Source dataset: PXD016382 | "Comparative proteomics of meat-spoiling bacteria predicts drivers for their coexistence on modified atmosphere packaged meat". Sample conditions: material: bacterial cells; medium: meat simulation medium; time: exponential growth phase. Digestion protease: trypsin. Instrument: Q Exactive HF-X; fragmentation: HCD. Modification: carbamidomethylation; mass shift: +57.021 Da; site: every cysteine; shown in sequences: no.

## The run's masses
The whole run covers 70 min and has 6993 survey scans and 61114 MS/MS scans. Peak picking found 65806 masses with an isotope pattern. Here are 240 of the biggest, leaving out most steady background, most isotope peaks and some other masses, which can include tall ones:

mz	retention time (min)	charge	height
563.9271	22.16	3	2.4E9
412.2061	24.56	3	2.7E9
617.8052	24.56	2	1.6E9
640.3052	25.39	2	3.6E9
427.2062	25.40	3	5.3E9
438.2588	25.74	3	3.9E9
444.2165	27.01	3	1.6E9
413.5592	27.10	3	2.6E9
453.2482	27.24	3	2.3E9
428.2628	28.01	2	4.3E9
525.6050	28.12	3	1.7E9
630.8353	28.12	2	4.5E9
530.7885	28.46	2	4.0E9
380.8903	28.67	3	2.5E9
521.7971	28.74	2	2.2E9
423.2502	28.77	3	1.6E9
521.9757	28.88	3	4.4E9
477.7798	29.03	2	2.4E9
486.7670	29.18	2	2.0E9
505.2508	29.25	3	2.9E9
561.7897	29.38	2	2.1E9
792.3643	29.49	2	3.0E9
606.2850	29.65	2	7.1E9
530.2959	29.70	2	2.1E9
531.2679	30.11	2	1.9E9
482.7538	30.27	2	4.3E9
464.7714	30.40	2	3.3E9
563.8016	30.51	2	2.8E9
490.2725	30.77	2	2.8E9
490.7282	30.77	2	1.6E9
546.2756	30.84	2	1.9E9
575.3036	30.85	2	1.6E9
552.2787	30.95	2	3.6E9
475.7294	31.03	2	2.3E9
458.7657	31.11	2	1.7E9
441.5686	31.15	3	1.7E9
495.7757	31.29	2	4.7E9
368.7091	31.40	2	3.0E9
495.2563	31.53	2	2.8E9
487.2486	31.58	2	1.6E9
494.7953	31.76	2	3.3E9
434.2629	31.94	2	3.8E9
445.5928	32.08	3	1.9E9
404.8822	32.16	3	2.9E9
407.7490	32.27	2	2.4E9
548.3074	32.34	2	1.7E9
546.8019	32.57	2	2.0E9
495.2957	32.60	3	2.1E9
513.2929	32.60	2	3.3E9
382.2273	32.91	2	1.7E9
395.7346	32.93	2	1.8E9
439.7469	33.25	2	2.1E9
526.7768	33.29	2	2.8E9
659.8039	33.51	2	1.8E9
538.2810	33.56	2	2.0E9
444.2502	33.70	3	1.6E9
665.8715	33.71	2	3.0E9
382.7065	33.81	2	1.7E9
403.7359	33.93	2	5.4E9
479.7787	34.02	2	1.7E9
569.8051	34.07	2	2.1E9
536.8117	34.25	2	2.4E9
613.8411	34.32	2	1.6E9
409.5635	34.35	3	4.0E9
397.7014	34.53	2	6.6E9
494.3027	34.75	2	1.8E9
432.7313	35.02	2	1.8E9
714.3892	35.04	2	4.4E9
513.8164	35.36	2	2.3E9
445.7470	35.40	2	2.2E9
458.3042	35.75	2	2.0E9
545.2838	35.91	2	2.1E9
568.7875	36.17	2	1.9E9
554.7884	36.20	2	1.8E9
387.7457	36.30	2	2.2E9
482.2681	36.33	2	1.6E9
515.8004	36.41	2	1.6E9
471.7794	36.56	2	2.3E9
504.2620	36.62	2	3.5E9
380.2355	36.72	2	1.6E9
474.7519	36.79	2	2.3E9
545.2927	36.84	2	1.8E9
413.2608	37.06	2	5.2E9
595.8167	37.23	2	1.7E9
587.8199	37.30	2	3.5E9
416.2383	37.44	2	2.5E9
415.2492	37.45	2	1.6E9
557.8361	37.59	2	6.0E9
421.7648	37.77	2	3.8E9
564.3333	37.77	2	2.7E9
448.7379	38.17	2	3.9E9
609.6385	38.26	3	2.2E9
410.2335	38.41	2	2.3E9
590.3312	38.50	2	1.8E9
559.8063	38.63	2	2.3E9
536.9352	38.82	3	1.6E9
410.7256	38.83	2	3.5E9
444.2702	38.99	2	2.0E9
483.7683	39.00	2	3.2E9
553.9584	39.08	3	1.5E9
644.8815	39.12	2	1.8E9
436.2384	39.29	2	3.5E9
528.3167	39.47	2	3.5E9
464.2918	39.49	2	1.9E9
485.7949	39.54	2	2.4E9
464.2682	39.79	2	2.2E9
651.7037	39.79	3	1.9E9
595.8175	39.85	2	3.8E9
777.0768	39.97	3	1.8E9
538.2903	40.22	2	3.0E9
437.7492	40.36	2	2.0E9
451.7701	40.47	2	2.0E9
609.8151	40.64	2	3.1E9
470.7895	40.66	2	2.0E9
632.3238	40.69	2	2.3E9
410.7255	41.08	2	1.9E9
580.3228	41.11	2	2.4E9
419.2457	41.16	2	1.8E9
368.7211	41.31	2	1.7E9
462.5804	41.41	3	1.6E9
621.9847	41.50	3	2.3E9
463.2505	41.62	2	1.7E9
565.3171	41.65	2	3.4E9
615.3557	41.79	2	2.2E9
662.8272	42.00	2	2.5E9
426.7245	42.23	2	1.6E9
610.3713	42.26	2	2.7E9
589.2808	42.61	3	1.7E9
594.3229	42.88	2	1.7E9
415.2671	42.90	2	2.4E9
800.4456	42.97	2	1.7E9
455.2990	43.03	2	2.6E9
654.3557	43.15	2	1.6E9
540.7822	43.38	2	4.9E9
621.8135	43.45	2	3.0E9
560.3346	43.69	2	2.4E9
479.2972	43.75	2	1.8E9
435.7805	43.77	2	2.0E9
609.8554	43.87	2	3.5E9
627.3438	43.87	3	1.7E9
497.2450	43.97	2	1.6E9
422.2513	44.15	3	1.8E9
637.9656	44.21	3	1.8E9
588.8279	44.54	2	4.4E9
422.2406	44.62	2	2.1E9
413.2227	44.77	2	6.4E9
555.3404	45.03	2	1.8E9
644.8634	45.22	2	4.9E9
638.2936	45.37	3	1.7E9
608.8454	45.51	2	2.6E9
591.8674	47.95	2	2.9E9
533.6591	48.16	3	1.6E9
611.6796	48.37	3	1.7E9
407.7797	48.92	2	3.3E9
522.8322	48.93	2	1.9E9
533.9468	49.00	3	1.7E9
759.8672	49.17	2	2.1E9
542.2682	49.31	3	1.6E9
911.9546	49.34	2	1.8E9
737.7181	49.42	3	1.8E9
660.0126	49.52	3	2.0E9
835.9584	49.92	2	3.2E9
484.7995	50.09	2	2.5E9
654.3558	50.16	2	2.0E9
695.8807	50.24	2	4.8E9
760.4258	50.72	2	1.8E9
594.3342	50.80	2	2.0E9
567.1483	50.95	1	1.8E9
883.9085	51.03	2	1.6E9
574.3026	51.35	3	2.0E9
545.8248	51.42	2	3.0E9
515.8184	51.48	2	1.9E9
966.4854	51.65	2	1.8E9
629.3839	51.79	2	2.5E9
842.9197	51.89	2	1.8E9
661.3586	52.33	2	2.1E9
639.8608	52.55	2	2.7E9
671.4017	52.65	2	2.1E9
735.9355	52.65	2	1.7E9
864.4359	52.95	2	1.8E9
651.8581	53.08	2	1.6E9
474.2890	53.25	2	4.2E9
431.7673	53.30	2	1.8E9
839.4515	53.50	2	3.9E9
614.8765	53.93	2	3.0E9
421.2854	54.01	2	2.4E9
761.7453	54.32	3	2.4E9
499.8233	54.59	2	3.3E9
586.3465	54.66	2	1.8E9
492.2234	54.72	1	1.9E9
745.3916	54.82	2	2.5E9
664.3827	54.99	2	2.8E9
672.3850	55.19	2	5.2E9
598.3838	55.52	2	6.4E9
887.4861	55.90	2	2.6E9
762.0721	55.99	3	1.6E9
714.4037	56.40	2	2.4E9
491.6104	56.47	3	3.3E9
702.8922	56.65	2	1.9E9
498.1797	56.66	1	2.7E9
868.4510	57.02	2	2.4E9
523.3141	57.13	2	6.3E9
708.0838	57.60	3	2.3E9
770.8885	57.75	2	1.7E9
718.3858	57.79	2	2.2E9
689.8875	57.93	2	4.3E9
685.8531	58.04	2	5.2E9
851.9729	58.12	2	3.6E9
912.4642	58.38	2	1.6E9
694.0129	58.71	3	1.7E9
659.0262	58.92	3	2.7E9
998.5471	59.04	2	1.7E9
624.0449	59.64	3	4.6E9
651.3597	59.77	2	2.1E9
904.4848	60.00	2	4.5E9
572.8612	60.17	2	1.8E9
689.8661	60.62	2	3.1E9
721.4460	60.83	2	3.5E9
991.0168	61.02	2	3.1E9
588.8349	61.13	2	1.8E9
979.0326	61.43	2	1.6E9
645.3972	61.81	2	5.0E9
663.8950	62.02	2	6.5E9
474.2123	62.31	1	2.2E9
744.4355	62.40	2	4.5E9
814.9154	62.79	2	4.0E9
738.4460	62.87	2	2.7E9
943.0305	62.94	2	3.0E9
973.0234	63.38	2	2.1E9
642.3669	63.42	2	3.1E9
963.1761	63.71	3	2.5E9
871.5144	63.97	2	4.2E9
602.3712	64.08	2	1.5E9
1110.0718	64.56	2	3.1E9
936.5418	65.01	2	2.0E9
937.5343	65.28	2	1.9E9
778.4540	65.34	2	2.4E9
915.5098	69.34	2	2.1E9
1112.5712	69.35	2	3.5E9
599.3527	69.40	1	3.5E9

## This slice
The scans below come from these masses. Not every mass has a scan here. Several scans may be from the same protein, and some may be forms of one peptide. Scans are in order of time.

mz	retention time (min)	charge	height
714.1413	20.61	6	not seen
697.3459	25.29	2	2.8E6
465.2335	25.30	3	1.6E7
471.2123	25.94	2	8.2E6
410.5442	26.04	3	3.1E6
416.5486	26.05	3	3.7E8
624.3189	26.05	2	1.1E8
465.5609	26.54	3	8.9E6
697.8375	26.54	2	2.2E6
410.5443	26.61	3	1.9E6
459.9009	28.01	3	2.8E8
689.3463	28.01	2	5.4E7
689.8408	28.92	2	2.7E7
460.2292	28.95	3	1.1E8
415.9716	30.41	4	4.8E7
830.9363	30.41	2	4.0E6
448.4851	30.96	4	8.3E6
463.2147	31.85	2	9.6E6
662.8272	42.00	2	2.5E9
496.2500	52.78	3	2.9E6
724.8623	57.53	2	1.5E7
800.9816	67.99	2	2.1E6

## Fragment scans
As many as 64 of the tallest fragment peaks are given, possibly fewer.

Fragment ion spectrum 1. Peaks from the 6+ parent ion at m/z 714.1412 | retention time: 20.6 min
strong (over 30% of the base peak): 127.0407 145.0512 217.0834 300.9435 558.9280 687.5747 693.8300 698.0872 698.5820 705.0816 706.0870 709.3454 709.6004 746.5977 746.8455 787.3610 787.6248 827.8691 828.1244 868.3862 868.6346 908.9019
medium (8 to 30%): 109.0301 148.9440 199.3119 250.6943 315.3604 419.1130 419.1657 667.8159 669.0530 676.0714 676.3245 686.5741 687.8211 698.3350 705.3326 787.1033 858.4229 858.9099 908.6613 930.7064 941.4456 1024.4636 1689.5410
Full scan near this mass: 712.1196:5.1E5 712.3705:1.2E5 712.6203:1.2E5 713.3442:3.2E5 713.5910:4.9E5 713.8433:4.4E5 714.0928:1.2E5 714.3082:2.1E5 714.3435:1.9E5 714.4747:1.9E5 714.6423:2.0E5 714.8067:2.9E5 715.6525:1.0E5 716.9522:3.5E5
Fragment ions: none made
Ranked matches: no reliable match

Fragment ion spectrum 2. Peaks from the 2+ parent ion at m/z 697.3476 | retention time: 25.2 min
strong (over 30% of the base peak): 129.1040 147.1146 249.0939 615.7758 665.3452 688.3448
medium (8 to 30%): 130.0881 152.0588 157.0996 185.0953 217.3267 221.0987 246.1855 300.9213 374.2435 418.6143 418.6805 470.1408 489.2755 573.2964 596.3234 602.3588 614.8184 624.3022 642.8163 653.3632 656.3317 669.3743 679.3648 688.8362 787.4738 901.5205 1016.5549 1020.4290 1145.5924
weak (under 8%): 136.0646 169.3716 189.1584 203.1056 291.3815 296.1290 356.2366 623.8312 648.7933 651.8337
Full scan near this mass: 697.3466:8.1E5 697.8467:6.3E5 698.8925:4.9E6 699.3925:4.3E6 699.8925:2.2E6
Fragment ions: y1 (147.1146) | y2 (246.1855) | y3 (374.2435) | y4 (489.2755) | y5 (602.3588) | y7 (787.4738) | y8 (901.5205) | y9 (1016.5549) | y10 (1145.5924) | y10^2 (573.2964) | y11^2 (623.8312) | b2 (249.0939) | b9 (1020.4290) | y1-18 (129.1040) | y1-17 (130.0881) | y11-18^2 (614.8184) | b2-64 (185.0953) | b11-17^2 (615.7758) | a2 (221.0987) | precursor-64^2 (665.3452) | precursor-18^2 (688.3448) | precursor-17^2 (688.8362)
Ranked matches:
  M[+15.9949]TEDNGKLDQVK	0.99

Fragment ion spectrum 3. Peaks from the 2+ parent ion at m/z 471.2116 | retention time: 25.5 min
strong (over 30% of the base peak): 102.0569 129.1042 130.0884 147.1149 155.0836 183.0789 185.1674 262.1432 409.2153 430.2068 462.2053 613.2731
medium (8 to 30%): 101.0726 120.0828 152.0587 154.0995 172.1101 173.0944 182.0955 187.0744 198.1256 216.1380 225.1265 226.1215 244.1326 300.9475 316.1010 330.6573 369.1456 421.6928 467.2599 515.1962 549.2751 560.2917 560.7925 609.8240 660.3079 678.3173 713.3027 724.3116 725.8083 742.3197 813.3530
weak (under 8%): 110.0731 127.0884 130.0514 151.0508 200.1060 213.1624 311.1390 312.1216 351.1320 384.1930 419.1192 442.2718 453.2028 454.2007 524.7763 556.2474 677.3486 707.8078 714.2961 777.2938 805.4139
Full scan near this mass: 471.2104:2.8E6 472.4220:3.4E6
Fragment ions: y1 (147.1149) | y2 (262.1432) | y3 (409.2153) | y4 (556.2474) | y5 (613.2731) | y6 (742.3197) | y7 (813.3530) | b2 (200.1060) | y1-18 (129.1042) | y1-17 (130.0884) | y2-18 (244.1326) | y5-64 (549.2751) | y6-64 (678.3173) | y6-18 (724.3116) | b2-18 (182.0955) | b2-17 (183.0789) | b3-18 (311.1390) | b3-17 (312.1216) | b4-17 (369.1456) | b5-18 (515.1962) | b7-18 (777.2938) | a1 (101.0726) | a2 (172.1101) | precursor-18^2 (462.2053) | imm. E (102.0569) | imm. F (120.0828)
Ranked matches:
  QAEGM[+15.9949]FDK	0.99

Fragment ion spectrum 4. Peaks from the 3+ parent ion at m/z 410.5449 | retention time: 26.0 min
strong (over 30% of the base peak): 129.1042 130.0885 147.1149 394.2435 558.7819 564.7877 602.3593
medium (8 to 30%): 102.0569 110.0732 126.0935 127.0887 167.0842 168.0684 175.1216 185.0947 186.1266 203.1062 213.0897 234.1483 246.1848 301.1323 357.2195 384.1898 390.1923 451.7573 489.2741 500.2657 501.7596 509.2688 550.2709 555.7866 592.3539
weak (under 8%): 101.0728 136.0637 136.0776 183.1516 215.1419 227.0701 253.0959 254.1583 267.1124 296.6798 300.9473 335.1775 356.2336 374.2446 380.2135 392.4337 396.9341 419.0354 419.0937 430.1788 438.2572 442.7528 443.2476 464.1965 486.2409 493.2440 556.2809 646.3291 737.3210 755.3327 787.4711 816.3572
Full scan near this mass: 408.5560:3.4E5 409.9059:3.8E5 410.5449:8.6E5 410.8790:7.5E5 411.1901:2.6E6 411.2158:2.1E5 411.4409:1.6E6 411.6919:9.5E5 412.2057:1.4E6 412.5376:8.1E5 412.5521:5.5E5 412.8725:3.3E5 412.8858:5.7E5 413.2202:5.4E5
Compared with scan 2, this peptide measures about 164.07 Da lighter. Shared peaks include scan 2's y1, y2, y3, y4, y5 and y7.
Fragment ions: y1 (147.1149) | y2 (246.1848) | y3 (374.2446) | y4 (489.2741) | y5 (602.3593) | y7 (787.4711) | y7^2 (394.2435) | y8^2 (442.7528) | y9^2 (500.2657) | y10^2 (564.7877) | y1-18 (129.1042) | y1-17 (130.0885) | y3-18 (356.2336) | y3-17 (357.2195) | y10-18^2 (555.7866) | b2-18 (213.0897) | a2 (203.1062) | imm. Q (101.0728) | imm. E (102.0569)
Ranked matches:
  TEDN[-17.0265]GKLDQVK	0.75
  none of these	0.25

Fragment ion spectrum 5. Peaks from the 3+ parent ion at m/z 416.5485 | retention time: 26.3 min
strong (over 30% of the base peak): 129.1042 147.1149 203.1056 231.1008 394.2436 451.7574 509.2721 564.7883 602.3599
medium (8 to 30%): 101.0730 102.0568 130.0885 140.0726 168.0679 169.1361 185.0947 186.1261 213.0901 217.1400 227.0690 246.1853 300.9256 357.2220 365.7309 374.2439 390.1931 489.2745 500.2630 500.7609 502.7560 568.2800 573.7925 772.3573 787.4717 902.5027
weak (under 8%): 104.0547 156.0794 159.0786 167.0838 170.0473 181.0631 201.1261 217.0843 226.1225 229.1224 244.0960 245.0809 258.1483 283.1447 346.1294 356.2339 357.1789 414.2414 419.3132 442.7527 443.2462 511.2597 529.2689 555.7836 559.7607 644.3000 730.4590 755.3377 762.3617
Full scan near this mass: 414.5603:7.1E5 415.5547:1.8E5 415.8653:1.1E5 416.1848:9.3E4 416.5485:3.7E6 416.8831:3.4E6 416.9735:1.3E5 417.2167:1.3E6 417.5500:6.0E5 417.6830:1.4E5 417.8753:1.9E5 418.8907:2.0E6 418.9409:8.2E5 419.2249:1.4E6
Against scan 2, this peptide measures about 146.06 Da lighter. Shared peaks include that scan's y1, y2, y3, y4, y5 and y7.
Fragment ions: y1 (147.1149) | y2 (246.1853) | y3 (374.2439) | y4 (489.2745) | y5 (602.3599) | y6 (730.4590) | y6^2 (365.7309) | y7 (787.4717) | y7^2 (394.2436) | y8 (902.5027) | y8^2 (451.7574) | y9^2 (509.2721) | y10^2 (573.7925) | b2 (231.1008) | b3 (346.1294) | y1-18 (129.1042) | y1-17 (130.0885) | y3-18 (356.2339) | y3-17 (357.2220) | y8-18^2 (442.7527) | y8-17^2 (443.2462) | y9-18^2 (500.2630) | y9-17^2 (500.7609) | y10-18^2 (564.7883) | b2-18 (213.0901) | a2 (203.1056) | internal GK (186.1261) | internal LD-28 (201.1261) | internal ED-28 (217.0843) | internal ED-18 (227.0690) | internal LD (229.1224) | internal DQ (244.0960) | internal ED (245.0809) | internal LDQ (357.1789) | internal N[+0.9840]GKL (414.2414) | imm. Q (101.0730) | imm. E (102.0568)
Ranked matches:
  TEDN[+0.9840]GKLDQVK	0.99

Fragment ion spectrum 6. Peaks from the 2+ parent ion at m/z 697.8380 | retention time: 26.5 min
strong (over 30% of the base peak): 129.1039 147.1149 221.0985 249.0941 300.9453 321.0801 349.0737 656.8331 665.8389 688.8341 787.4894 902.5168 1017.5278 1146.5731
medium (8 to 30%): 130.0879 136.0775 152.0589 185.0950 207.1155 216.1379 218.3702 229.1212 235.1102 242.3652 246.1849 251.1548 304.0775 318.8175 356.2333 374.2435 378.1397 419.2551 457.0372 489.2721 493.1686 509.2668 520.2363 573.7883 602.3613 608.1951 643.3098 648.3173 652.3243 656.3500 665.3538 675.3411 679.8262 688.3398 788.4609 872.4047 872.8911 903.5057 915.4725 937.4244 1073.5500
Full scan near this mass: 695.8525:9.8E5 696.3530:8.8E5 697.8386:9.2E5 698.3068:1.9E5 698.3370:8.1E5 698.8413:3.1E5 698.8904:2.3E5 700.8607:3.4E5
Relative to scan 2, this peptide measures about 0.98 Da heavier. Shared peaks include scan 2's b2, y1, y2, y3, y4, y5 and y7. Shifted by that mass, divided by the ion's charge: that scan's y8 to 902.5168, y9 to 1017.5278, y10 to 1146.5731, y10^2 to 573.7883.
Fragment ions: y1 (147.1149) | y2 (246.1849) | y3 (374.2435) | y4 (489.2721) | y5 (602.3613) | y7 (787.4894) | y8 (902.5168) | y9 (1017.5278) | y9^2 (509.2668) | y10 (1146.5731) | y10^2 (573.7883) | b2 (249.0941) | b3 (378.1397) | b4 (493.1686) | b5 (608.1951) | y1-18 (129.1039) | y1-17 (130.0879) | y3-18 (356.2333) | b2-64 (185.0950) | a2 (221.0985) | precursor-64^2 (665.8389) | precursor-18^2 (688.8341)
Ranked matches:
  M[+15.9949]TEDN[+0.9840]GKLDQVK	0.98

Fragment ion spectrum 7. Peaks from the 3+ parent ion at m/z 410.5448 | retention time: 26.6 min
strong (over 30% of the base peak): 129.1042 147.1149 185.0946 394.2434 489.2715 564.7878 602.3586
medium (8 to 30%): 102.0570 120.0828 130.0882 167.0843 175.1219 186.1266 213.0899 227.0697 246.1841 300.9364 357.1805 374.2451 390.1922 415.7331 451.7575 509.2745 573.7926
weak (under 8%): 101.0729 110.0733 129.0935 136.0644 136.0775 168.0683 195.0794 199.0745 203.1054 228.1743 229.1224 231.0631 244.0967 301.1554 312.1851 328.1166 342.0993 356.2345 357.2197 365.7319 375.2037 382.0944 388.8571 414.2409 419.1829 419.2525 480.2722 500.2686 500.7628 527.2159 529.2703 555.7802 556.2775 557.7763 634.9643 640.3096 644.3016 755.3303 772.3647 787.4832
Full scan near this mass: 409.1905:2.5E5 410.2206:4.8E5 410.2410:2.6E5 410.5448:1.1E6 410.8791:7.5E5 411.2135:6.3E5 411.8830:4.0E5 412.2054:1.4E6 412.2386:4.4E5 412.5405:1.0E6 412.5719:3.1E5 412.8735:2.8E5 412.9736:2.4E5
Relative to scan 5, this peptide measures about 18.01 Da lighter. Recurring here: scan 5's y1, y2, y3, y4, y5, y6^2, y7 and y7^2. Moved by the same mass, divided by the ion's charge: that scan's y9^2 to 500.2686, y10^2 to 564.7878.
Fragment ions: y1 (147.1149) | y2 (246.1841) | y3 (374.2451) | y4 (489.2715) | y5 (602.3586) | y6^2 (365.7319) | y7 (787.4832) | y7^2 (394.2434) | y9^2 (500.2686) | y10^2 (564.7878) | y1-18 (129.1042) | y1-17 (130.0882) | y2-18 (228.1743) | y3-18 (356.2345) | y3-17 (357.2197) | y10-18^2 (555.7802) | y10-17^2 (556.2775) | b2-18 (213.0899) | b3-18 (328.1166) | a2 (203.1054) | internal GK (186.1266) | internal LD (229.1224) | internal DQ (244.0967) | internal EDN[-17.0265] (342.0993) | internal LDQ (357.1805) | internal GKLD (414.2409) | imm. Q (101.0729) | imm. E (102.0570)
Ranked matches:
  TEDN[-17.0265]GKLDQVK	0.75
  none of these	0.25

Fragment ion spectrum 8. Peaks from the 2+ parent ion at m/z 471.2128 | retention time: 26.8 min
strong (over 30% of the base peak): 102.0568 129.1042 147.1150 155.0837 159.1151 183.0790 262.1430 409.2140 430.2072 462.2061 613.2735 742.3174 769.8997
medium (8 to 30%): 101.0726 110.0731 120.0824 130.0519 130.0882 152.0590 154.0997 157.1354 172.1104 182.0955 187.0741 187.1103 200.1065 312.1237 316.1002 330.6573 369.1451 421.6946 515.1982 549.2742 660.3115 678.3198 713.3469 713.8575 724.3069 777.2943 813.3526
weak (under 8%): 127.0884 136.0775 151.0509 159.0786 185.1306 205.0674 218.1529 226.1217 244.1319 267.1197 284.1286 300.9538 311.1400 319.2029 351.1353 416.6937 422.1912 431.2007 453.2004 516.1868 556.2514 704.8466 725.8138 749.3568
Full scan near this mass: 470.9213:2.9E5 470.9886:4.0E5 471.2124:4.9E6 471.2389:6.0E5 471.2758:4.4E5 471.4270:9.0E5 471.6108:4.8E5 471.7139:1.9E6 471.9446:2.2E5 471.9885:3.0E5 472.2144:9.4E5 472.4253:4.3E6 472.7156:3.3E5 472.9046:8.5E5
The same precursor as scan 3. Recurring here: scan 3's b2, y1, y2, y3, y4, y5, y6 and y7.
Fragment ions: y1 (147.1150) | y2 (262.1430) | y3 (409.2140) | y4 (556.2514) | y5 (613.2735) | y6 (742.3174) | y7 (813.3526) | b2 (200.1065) | y1-18 (129.1042) | y1-17 (130.0882) | y2-18 (244.1319) | y5-64 (549.2742) | y6-64 (678.3198) | y6-18 (724.3069) | y7-64 (749.3568) | b2-18 (182.0955) | b2-17 (183.0790) | b3-18 (311.1400) | b3-17 (312.1237) | b4-17 (369.1451) | b5-18 (515.1982) | b5-17 (516.1868) | b7-18 (777.2943) | a1 (101.0726) | a2 (172.1104) | precursor-18^2 (462.2061) | internal EG-28 (159.0786) | internal EG (187.0741) | internal GM[+15.9949] (205.0674) | imm. E (102.0568) | imm. F (120.0824)
Ranked matches:
  QAEGM[+15.9949]FDK	0.99

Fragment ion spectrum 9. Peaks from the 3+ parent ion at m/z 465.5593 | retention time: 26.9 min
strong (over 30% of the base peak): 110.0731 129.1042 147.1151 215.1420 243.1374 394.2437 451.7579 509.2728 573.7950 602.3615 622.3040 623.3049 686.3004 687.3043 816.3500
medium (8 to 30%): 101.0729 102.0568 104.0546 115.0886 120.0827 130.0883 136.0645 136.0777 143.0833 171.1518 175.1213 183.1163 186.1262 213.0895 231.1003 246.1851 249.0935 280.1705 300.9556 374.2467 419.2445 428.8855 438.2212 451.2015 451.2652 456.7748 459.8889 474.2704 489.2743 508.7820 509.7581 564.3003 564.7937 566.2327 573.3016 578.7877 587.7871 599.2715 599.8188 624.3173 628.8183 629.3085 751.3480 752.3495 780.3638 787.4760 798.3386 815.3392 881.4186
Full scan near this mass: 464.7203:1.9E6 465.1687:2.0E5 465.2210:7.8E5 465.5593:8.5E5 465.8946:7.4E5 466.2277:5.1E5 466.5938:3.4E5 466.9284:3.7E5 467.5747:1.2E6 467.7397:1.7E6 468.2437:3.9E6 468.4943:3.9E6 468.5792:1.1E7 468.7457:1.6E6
Same neutral mass as scan 6, in a different charge state and at about the same time. Shared peaks include scan 6's y1, y2, y3, y4, y5, y7, y9^2 and y10^2.
Fragment ions: y1 (147.1151) | y2 (246.1851) | y3 (374.2467) | y4 (489.2743) | y5 (602.3615) | y7 (787.4760) | y7^2 (394.2437) | y8^2 (451.7579) | y9^2 (509.2728) | y10^2 (573.7950) | y11^2 (624.3173) | b2 (249.0935) | y1-18 (129.1042) | y1-17 (130.0883) | y10-18^2 (564.7937) | precursor-17^3 (459.8889) | imm. Q (101.0729) | imm. E (102.0568) | imm. M (104.0546)
Ranked matches:
  M[+15.9949]TEDN[+0.9840]GKLDQVK	0.98

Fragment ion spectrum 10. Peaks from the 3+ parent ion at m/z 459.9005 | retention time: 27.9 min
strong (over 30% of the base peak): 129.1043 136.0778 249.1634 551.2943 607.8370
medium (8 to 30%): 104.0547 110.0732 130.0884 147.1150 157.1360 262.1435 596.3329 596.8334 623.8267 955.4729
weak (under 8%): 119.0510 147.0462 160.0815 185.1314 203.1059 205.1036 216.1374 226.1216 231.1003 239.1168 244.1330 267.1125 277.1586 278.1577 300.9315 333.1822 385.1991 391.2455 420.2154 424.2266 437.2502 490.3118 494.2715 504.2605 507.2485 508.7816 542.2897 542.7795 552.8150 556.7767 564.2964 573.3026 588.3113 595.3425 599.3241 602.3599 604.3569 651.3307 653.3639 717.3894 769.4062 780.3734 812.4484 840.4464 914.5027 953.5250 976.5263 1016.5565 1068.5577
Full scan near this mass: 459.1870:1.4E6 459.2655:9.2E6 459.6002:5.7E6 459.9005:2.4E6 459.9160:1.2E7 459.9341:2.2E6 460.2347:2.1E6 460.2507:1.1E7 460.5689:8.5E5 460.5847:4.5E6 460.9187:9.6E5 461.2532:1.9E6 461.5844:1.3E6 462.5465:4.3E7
Compared with scan 2, the neutral mass is about 16.00 Da lighter. Shared peaks include that scan's y1, y5, y9, y10^2 and y11^2.
Fragment ions: y1 (147.1150) | y5 (602.3599) | y9 (1016.5565) | y9^2 (508.7816) | y10^2 (573.3026) | y11^2 (623.8267) | y1-18 (129.1043) | y1-17 (130.0884) | y10-18^2 (564.2964) | a2 (205.1036) | imm. M (104.0547)
Ranked matches:
  MTEDNGKLDQVK	0.90
Likely also present: AISKEDKNVIMK [z=3] - b2 (185.1314) | y2 (278.1577) | y3 (391.2455) | y4 (490.3118) | y5 (604.3569) | y8 (976.5263)

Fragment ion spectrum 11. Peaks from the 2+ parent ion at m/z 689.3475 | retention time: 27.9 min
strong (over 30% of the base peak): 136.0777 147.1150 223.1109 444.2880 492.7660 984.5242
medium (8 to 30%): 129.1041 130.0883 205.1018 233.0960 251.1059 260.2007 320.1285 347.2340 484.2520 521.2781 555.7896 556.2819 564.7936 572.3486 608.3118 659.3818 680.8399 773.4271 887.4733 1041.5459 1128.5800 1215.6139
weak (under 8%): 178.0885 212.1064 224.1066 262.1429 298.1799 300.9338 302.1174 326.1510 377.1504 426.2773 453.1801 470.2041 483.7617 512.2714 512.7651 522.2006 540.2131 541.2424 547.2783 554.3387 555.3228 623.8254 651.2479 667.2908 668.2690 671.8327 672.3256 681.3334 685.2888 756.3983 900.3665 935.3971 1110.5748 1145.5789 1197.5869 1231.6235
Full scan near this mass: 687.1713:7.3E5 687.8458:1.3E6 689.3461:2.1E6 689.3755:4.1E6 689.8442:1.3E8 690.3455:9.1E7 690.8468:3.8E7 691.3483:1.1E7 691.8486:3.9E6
Against scan 2, this peptide measures about 16.00 Da lighter. Shared peaks include scan 2's y1, y10 and y11^2. Moved by the same mass: that scan's b2 to 233.0960.
Fragment ions: y1 (147.1150) | y10 (1145.5789) | y11^2 (623.8254) | b2 (233.0960) | y1-17 (130.0883) | a2 (205.1018)
Ranked matches:
  MTEDNGKLDQVK	0.90

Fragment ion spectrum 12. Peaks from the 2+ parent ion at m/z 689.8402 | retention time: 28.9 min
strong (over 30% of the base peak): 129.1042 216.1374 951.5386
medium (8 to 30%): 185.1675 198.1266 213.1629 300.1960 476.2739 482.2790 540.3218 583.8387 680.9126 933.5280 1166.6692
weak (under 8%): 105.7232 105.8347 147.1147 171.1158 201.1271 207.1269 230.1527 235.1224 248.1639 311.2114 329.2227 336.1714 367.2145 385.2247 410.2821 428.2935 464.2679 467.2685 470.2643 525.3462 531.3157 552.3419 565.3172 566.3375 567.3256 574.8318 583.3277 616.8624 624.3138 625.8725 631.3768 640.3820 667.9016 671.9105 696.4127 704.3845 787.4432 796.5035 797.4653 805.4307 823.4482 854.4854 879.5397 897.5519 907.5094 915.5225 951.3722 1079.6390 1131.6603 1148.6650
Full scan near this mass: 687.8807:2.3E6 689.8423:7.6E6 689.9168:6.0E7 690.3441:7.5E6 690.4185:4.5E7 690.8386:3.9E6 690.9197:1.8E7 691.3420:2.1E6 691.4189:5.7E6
Fragment ions: none made
Ranked matches: unknown

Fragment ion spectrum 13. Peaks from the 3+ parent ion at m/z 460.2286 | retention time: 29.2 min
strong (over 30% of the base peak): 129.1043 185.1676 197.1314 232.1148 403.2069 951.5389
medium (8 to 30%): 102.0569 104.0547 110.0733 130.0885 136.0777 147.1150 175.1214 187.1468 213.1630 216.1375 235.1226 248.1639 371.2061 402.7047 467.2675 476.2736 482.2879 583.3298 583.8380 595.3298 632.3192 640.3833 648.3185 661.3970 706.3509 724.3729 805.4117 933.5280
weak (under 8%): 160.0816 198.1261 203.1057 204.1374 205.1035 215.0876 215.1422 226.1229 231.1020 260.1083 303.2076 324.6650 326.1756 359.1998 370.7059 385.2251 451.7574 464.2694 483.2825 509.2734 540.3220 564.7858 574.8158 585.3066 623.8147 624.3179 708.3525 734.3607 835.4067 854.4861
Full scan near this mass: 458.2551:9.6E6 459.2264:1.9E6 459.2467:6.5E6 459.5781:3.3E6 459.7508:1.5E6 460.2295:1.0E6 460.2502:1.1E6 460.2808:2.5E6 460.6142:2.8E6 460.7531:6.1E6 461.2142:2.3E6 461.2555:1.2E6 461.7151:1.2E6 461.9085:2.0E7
Fragment ions: y1 (147.1150) | y8^2 (451.7574) | y9^2 (509.2734) | y11^2 (624.3179) | y1-17 (130.0885) | y7-18^2 (385.2251) | y10-18^2 (564.7858) | b2-18 (215.0876) | a2 (205.1035) | imm. M (104.0547)
Ranked matches:
  MTEDN[+0.9840]GKLDQVK	0.45
  none of these	0.55

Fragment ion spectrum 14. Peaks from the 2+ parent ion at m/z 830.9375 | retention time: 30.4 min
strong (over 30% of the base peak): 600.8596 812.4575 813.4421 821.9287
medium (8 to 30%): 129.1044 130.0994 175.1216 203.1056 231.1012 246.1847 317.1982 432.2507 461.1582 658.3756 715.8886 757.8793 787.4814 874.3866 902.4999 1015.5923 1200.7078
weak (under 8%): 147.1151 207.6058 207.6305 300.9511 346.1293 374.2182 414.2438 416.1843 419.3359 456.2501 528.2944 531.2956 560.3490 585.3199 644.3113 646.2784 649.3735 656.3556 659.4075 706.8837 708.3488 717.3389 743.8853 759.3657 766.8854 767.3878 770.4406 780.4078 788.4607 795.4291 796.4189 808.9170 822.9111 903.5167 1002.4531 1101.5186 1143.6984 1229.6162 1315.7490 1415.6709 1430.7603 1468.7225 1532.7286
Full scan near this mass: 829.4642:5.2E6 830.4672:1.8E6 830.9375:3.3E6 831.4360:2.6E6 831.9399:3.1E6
Relative to scan 5, this peptide measures about 413.24 Da heavier. Shared peaks include scan 5's b2, b3, y1 and y2. Moved by the same mass: scan 5's y3 to 787.4814 (y7 here), y4 to 902.4999 (y8 here), y5 to 1015.5923 (y9 here), y6 to 1143.6984 (y10 here), y7 to 1200.7078 (y11 here).
Fragment ions: y1 (147.1151) | y2 (246.1847) | y4 (432.2507) | y5 (560.3490) | y7 (787.4814) | y8 (902.4999) | y9 (1015.5923) | y10 (1143.6984) | y11 (1200.7078) | y11^2 (600.8596) | y12 (1315.7490) | y12^2 (658.3756) | y13 (1430.7603) | y13^2 (715.8886) | y14^2 (780.4078) | b2 (231.1012) | b3 (346.1293) | b4 (461.1582) | b6 (646.2784) | b7 (759.3657) | b8 (874.3866) | b9 (1002.4531) | b10 (1101.5186) | b11 (1229.6162) | b13 (1415.6709) | b13^2 (708.3488) | b14^2 (757.8793) | y1-18 (129.1044) | y4-18 (414.2438) | y7-17 (770.4406) | y12-18^2 (649.3735) | y13-18^2 (706.8837) | a2 (203.1056) | precursor-18^2 (821.9287) | internal DN[+0.9840]GK (416.1843) | internal LDQV (456.2501)
Ranked matches:
  TEDN[+0.9840]GKLDQVKGEVK	0.99

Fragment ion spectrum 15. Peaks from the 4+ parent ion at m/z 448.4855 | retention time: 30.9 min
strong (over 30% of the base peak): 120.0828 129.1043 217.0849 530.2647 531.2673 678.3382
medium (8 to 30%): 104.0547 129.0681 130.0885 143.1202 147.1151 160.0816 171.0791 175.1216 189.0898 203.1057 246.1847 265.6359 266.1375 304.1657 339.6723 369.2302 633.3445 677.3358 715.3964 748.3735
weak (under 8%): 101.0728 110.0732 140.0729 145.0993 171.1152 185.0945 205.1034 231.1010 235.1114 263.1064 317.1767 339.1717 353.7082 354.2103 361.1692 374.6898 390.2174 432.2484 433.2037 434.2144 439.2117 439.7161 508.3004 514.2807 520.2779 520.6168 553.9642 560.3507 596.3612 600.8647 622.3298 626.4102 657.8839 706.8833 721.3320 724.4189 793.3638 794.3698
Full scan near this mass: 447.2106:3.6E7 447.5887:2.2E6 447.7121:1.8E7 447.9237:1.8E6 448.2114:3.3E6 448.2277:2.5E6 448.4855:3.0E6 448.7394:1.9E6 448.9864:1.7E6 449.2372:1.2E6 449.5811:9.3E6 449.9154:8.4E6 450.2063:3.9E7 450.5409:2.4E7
Relative to scan 14, the neutral mass is about 130.05 Da heavier. Recurring here: that scan's y1, y2, y4, y5 and y11^2.
Fragment ions: y1 (147.1151) | y2 (246.1847) | y4 (432.2484) | y5 (560.3507) | y9^2 (508.3004) | y11^2 (600.8647) | y12^2 (657.8839) | y13^2 (715.3964) | y14^3 (520.2779) | y15^3 (553.9642) | y1-18 (129.1043) | y1-17 (130.0885) | y13-17^2 (706.8833) | a2 (205.1034) | imm. Q (101.0728) | imm. M (104.0547) | y14^3 iso1 (520.6168)
Ranked matches:
  MTEDNGKLDQVKGEVK	0.90

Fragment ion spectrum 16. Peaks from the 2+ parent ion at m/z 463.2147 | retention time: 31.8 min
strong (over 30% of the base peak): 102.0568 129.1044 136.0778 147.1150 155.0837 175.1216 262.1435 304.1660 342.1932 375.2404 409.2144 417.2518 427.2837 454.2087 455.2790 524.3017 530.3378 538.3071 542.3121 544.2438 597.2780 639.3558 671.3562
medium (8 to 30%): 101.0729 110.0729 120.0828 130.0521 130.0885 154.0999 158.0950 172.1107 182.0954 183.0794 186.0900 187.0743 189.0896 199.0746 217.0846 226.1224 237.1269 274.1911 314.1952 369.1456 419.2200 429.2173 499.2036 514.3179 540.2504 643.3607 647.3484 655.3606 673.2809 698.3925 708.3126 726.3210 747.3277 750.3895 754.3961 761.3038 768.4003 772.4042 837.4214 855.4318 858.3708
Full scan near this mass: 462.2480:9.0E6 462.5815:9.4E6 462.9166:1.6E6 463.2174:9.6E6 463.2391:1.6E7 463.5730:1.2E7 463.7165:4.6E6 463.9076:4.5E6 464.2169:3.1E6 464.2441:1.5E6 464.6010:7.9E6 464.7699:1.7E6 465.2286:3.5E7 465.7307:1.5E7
Compared with scan 3, this peptide measures about 15.99 Da lighter. Recurring here: scan 3's y1, y2 and y3. Moved by the same mass: scan 3's y4 to 540.2504, y5 to 597.2780, y6 to 726.3210.
Fragment ions: y1 (147.1150) | y2 (262.1435) | y3 (409.2144) | y4 (540.2504) | y5 (597.2780) | y6 (726.3210) | y1-18 (129.1044) | y1-17 (130.0885) | y6-18 (708.3126) | b2-18 (182.0954) | b2-17 (183.0794) | b4-17 (369.1456) | b5-18 (499.2036) | b7-18 (761.3038) | a1 (101.0729) | a2 (172.1107) | precursor-18^2 (454.2087) | imm. E (102.0568) | imm. F (120.0828)
Ranked matches:
  QAEGMFDK	0.99
Likely also present: KNADDEGQLLER [z=3] - y1 (175.1216) | y2 (304.1660) | y3 (417.2518) | b4 (429.2173) | y4 (530.3378) | b5 (544.2438) | b8 (858.3708)

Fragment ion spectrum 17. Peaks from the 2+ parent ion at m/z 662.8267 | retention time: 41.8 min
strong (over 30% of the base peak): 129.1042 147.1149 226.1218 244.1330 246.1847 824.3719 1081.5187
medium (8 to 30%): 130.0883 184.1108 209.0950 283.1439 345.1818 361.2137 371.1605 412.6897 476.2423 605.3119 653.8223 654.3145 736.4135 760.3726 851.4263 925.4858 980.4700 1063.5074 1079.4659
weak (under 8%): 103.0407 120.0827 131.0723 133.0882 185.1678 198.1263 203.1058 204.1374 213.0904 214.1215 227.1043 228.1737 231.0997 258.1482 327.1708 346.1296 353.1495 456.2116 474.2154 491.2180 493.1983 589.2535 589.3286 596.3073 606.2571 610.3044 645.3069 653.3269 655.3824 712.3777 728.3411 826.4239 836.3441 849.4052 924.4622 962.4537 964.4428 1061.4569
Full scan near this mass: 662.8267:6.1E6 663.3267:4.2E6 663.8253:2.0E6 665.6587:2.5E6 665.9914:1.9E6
Fragment ions: y1 (147.1149) | y2 (246.1847) | y3 (361.2137) | y4 (476.2423) | y5 (589.3286) | y7 (851.4263) | y8 (980.4700) | y9 (1081.5187) | y10^2 (605.3119) | b2 (244.1330) | b3 (345.1818) | b5 (589.2535) | b7 (849.4052) | b8 (964.4428) | b9 (1079.4659) | y1-18 (129.1042) | y1-17 (130.0883) | y2-18 (228.1737) | y8-18 (962.4537) | y9-18 (1063.5074) | y10-18^2 (596.3073) | b2-18 (226.1218) | b2-17 (227.1043) | b3-18 (327.1708) | b4-18 (456.2116) | b9-18 (1061.4569) | precursor-18^2 (653.8223) | precursor-17^2 (654.3145) | internal TE-28 (203.1058) | internal TE-18 (213.0904) | internal TE (231.0997) | internal TED (346.1296) | internal DFID (491.2180) | internal TEDF (493.1983) | imm. F (120.0827)
Ranked matches:
  DKTEDFIDDVK	0.99

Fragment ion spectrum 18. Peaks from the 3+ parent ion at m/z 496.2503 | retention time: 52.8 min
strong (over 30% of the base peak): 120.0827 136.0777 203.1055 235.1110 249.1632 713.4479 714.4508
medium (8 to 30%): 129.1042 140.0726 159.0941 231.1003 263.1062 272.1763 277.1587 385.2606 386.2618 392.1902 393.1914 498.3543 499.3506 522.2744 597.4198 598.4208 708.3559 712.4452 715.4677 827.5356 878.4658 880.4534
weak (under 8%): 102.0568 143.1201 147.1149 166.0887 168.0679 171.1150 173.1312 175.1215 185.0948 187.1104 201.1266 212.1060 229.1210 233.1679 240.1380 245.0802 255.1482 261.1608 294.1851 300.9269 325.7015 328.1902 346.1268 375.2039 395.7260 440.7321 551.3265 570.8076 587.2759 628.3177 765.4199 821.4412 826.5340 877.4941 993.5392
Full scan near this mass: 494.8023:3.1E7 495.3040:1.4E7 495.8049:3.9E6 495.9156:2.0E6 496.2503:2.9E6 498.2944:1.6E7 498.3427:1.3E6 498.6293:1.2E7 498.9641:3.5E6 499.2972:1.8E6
Fragment ions: y1 (166.0887) | y2 (294.1851) | y4 (551.3265) | y5^2 (325.7015) | y6 (765.4199) | y7 (880.4534) | y7^2 (440.7321) | y8 (993.5392) | y9^2 (570.8076) | y10^2 (628.3177) | b2 (231.1003) | b3 (346.1268) | y2-17 (277.1587) | a2 (203.1055) | imm. E (102.0568) | imm. F (120.0827)
Ranked matches:
  TEDFIDDVKEKF picked at isotope +1	0.99

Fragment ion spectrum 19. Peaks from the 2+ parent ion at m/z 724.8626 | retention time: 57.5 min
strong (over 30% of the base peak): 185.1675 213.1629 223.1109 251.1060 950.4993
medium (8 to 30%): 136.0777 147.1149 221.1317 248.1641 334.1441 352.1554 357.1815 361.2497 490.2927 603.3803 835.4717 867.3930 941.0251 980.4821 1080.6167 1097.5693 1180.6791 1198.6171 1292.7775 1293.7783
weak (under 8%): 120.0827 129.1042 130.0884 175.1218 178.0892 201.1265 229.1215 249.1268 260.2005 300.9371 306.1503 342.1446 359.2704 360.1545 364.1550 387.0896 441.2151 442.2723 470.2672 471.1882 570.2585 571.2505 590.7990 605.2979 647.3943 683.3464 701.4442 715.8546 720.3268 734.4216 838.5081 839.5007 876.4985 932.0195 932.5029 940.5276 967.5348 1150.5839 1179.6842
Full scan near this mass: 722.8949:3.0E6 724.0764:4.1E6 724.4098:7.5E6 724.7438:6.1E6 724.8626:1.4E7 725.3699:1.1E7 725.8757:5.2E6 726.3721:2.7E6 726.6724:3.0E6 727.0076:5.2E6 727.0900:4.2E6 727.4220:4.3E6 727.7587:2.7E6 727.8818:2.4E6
Fragment ions: y1 (147.1149) | y2 (248.1641) | y3 (361.2497) | y4 (490.2927) | y5 (603.3803) | y6 (734.4216) | y7 (835.4717) | y8 (950.4993) | y9 (1097.5693) | y10 (1198.6171) | b2 (251.1060) | b3 (352.1554) | y1-18 (129.1042) | y1-17 (130.0884) | b3-18 (334.1441) | a2 (223.1109) | precursor-18^2 (715.8546) | internal TF-28 (221.1317) | internal TF (249.1268) | internal TFD (364.1550) | imm. F (120.0827) | imm. Y (136.0777)
Ranked matches:
  SYTFDTMLELTK	0.99
Likely also present: ADLGIIFDTDVDR [z=2] - y1 (175.1218) | b4 (357.1815) | b5 (470.2672) | y5 (605.2979) | y6 (720.3268) | y7 (867.3930) | y8 (980.4821) | y10 (1150.5839)

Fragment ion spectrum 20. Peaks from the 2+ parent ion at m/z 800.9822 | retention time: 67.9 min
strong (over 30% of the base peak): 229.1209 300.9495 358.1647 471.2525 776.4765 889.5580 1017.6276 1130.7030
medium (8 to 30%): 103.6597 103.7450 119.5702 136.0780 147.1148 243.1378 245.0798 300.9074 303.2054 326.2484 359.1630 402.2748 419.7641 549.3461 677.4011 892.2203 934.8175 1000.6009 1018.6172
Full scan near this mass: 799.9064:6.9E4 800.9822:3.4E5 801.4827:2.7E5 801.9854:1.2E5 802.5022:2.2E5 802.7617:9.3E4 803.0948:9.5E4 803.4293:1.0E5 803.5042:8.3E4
Fragment ions: y1 (147.1148) | y3 (303.2054) | y4 (402.2748) | y5 (549.3461) | y6 (677.4011) | y7 (776.4765) | y8 (889.5580) | y9 (1017.6276) | y10 (1130.7030) | b2 (229.1209) | b3 (358.1647) | b4 (471.2525) | y9-17 (1000.6009) | internal EL (243.1378) | internal DE (245.0798)
Ranked matches:
  IDELIQLVQFVGVK	0.99

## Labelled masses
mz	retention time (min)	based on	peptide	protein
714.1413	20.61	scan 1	unknown	-
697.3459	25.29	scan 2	M[+15.9949]TEDNGKLDQVK	CsbD family protein (A0A2R8A3H7)
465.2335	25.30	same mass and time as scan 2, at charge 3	M[+15.9949]TEDNGKLDQVK	CsbD family protein (A0A2R8A3H7)
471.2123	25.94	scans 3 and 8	QAEGM[+15.9949]FDK	CsbD family protein (A0A2R8A3H7)
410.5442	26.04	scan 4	TEDN[-17.0265]GKLDQVK (uncertain)	CsbD family protein (A0A2R8A3H7), if the peptide is right
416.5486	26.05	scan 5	TEDN[+0.9840]GKLDQVK	CsbD family protein (A0A2R8A3H7)
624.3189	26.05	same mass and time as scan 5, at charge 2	TEDN[+0.9840]GKLDQVK	CsbD family protein (A0A2R8A3H7)
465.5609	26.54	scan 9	M[+15.9949]TEDN[+0.9840]GKLDQVK	CsbD family protein (A0A2R8A3H7)
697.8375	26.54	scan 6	M[+15.9949]TEDN[+0.9840]GKLDQVK	CsbD family protein (A0A2R8A3H7)
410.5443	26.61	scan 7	TEDN[-17.0265]GKLDQVK (uncertain)	CsbD family protein (A0A2R8A3H7), if the peptide is right
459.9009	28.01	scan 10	MTEDNGKLDQVK	CsbD family protein (A0A2R8A3H7)
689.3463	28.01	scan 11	MTEDNGKLDQVK	CsbD family protein (A0A2R8A3H7)
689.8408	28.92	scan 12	unknown	-
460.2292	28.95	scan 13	MTEDN[+0.9840]GKLDQVK (only a guess)	CsbD family protein (A0A2R8A3H7), if the peptide is right
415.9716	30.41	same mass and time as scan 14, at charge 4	TEDN[+0.9840]GKLDQVKGEVK	CsbD family protein (A0A2R8A3H7)
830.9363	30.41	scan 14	TEDN[+0.9840]GKLDQVKGEVK	CsbD family protein (A0A2R8A3H7)
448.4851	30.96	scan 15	MTEDNGKLDQVKGEVK	CsbD family protein (A0A2R8A3H7)
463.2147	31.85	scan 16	QAEGMFDK	CsbD family protein (A0A2R8A3H7)
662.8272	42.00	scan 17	DKTEDFIDDVK	CsbD family protein (A0A2R8A3H7)
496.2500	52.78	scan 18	TEDFIDDVKEKF picked at isotope +1	CsbD family protein (A0A2R8A3H7)
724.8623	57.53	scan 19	SYTFDTMLELTK	nadD
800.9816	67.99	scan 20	IDELIQLVQFVGVK	nadD

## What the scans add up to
- Scans 2, 3, 5, 6, 8, 9, 10, 11, 14, 15, 16, 17 and 18: 7 peptides of CsbD family protein (CKN69_06385, A0A2R8A3H7). These scans cover residues 1-16, 29-36 and 50-63 of its 63 residues. Scans 4, 7 and 13 may belong here too.
- Scans 19 and 20: 2 peptides of Probable nicotinate-nucleotide adenylyltransferase (nadD, A0AAW8REH5). These scans cover residues 100-111 and 136-149 of its 208 residues.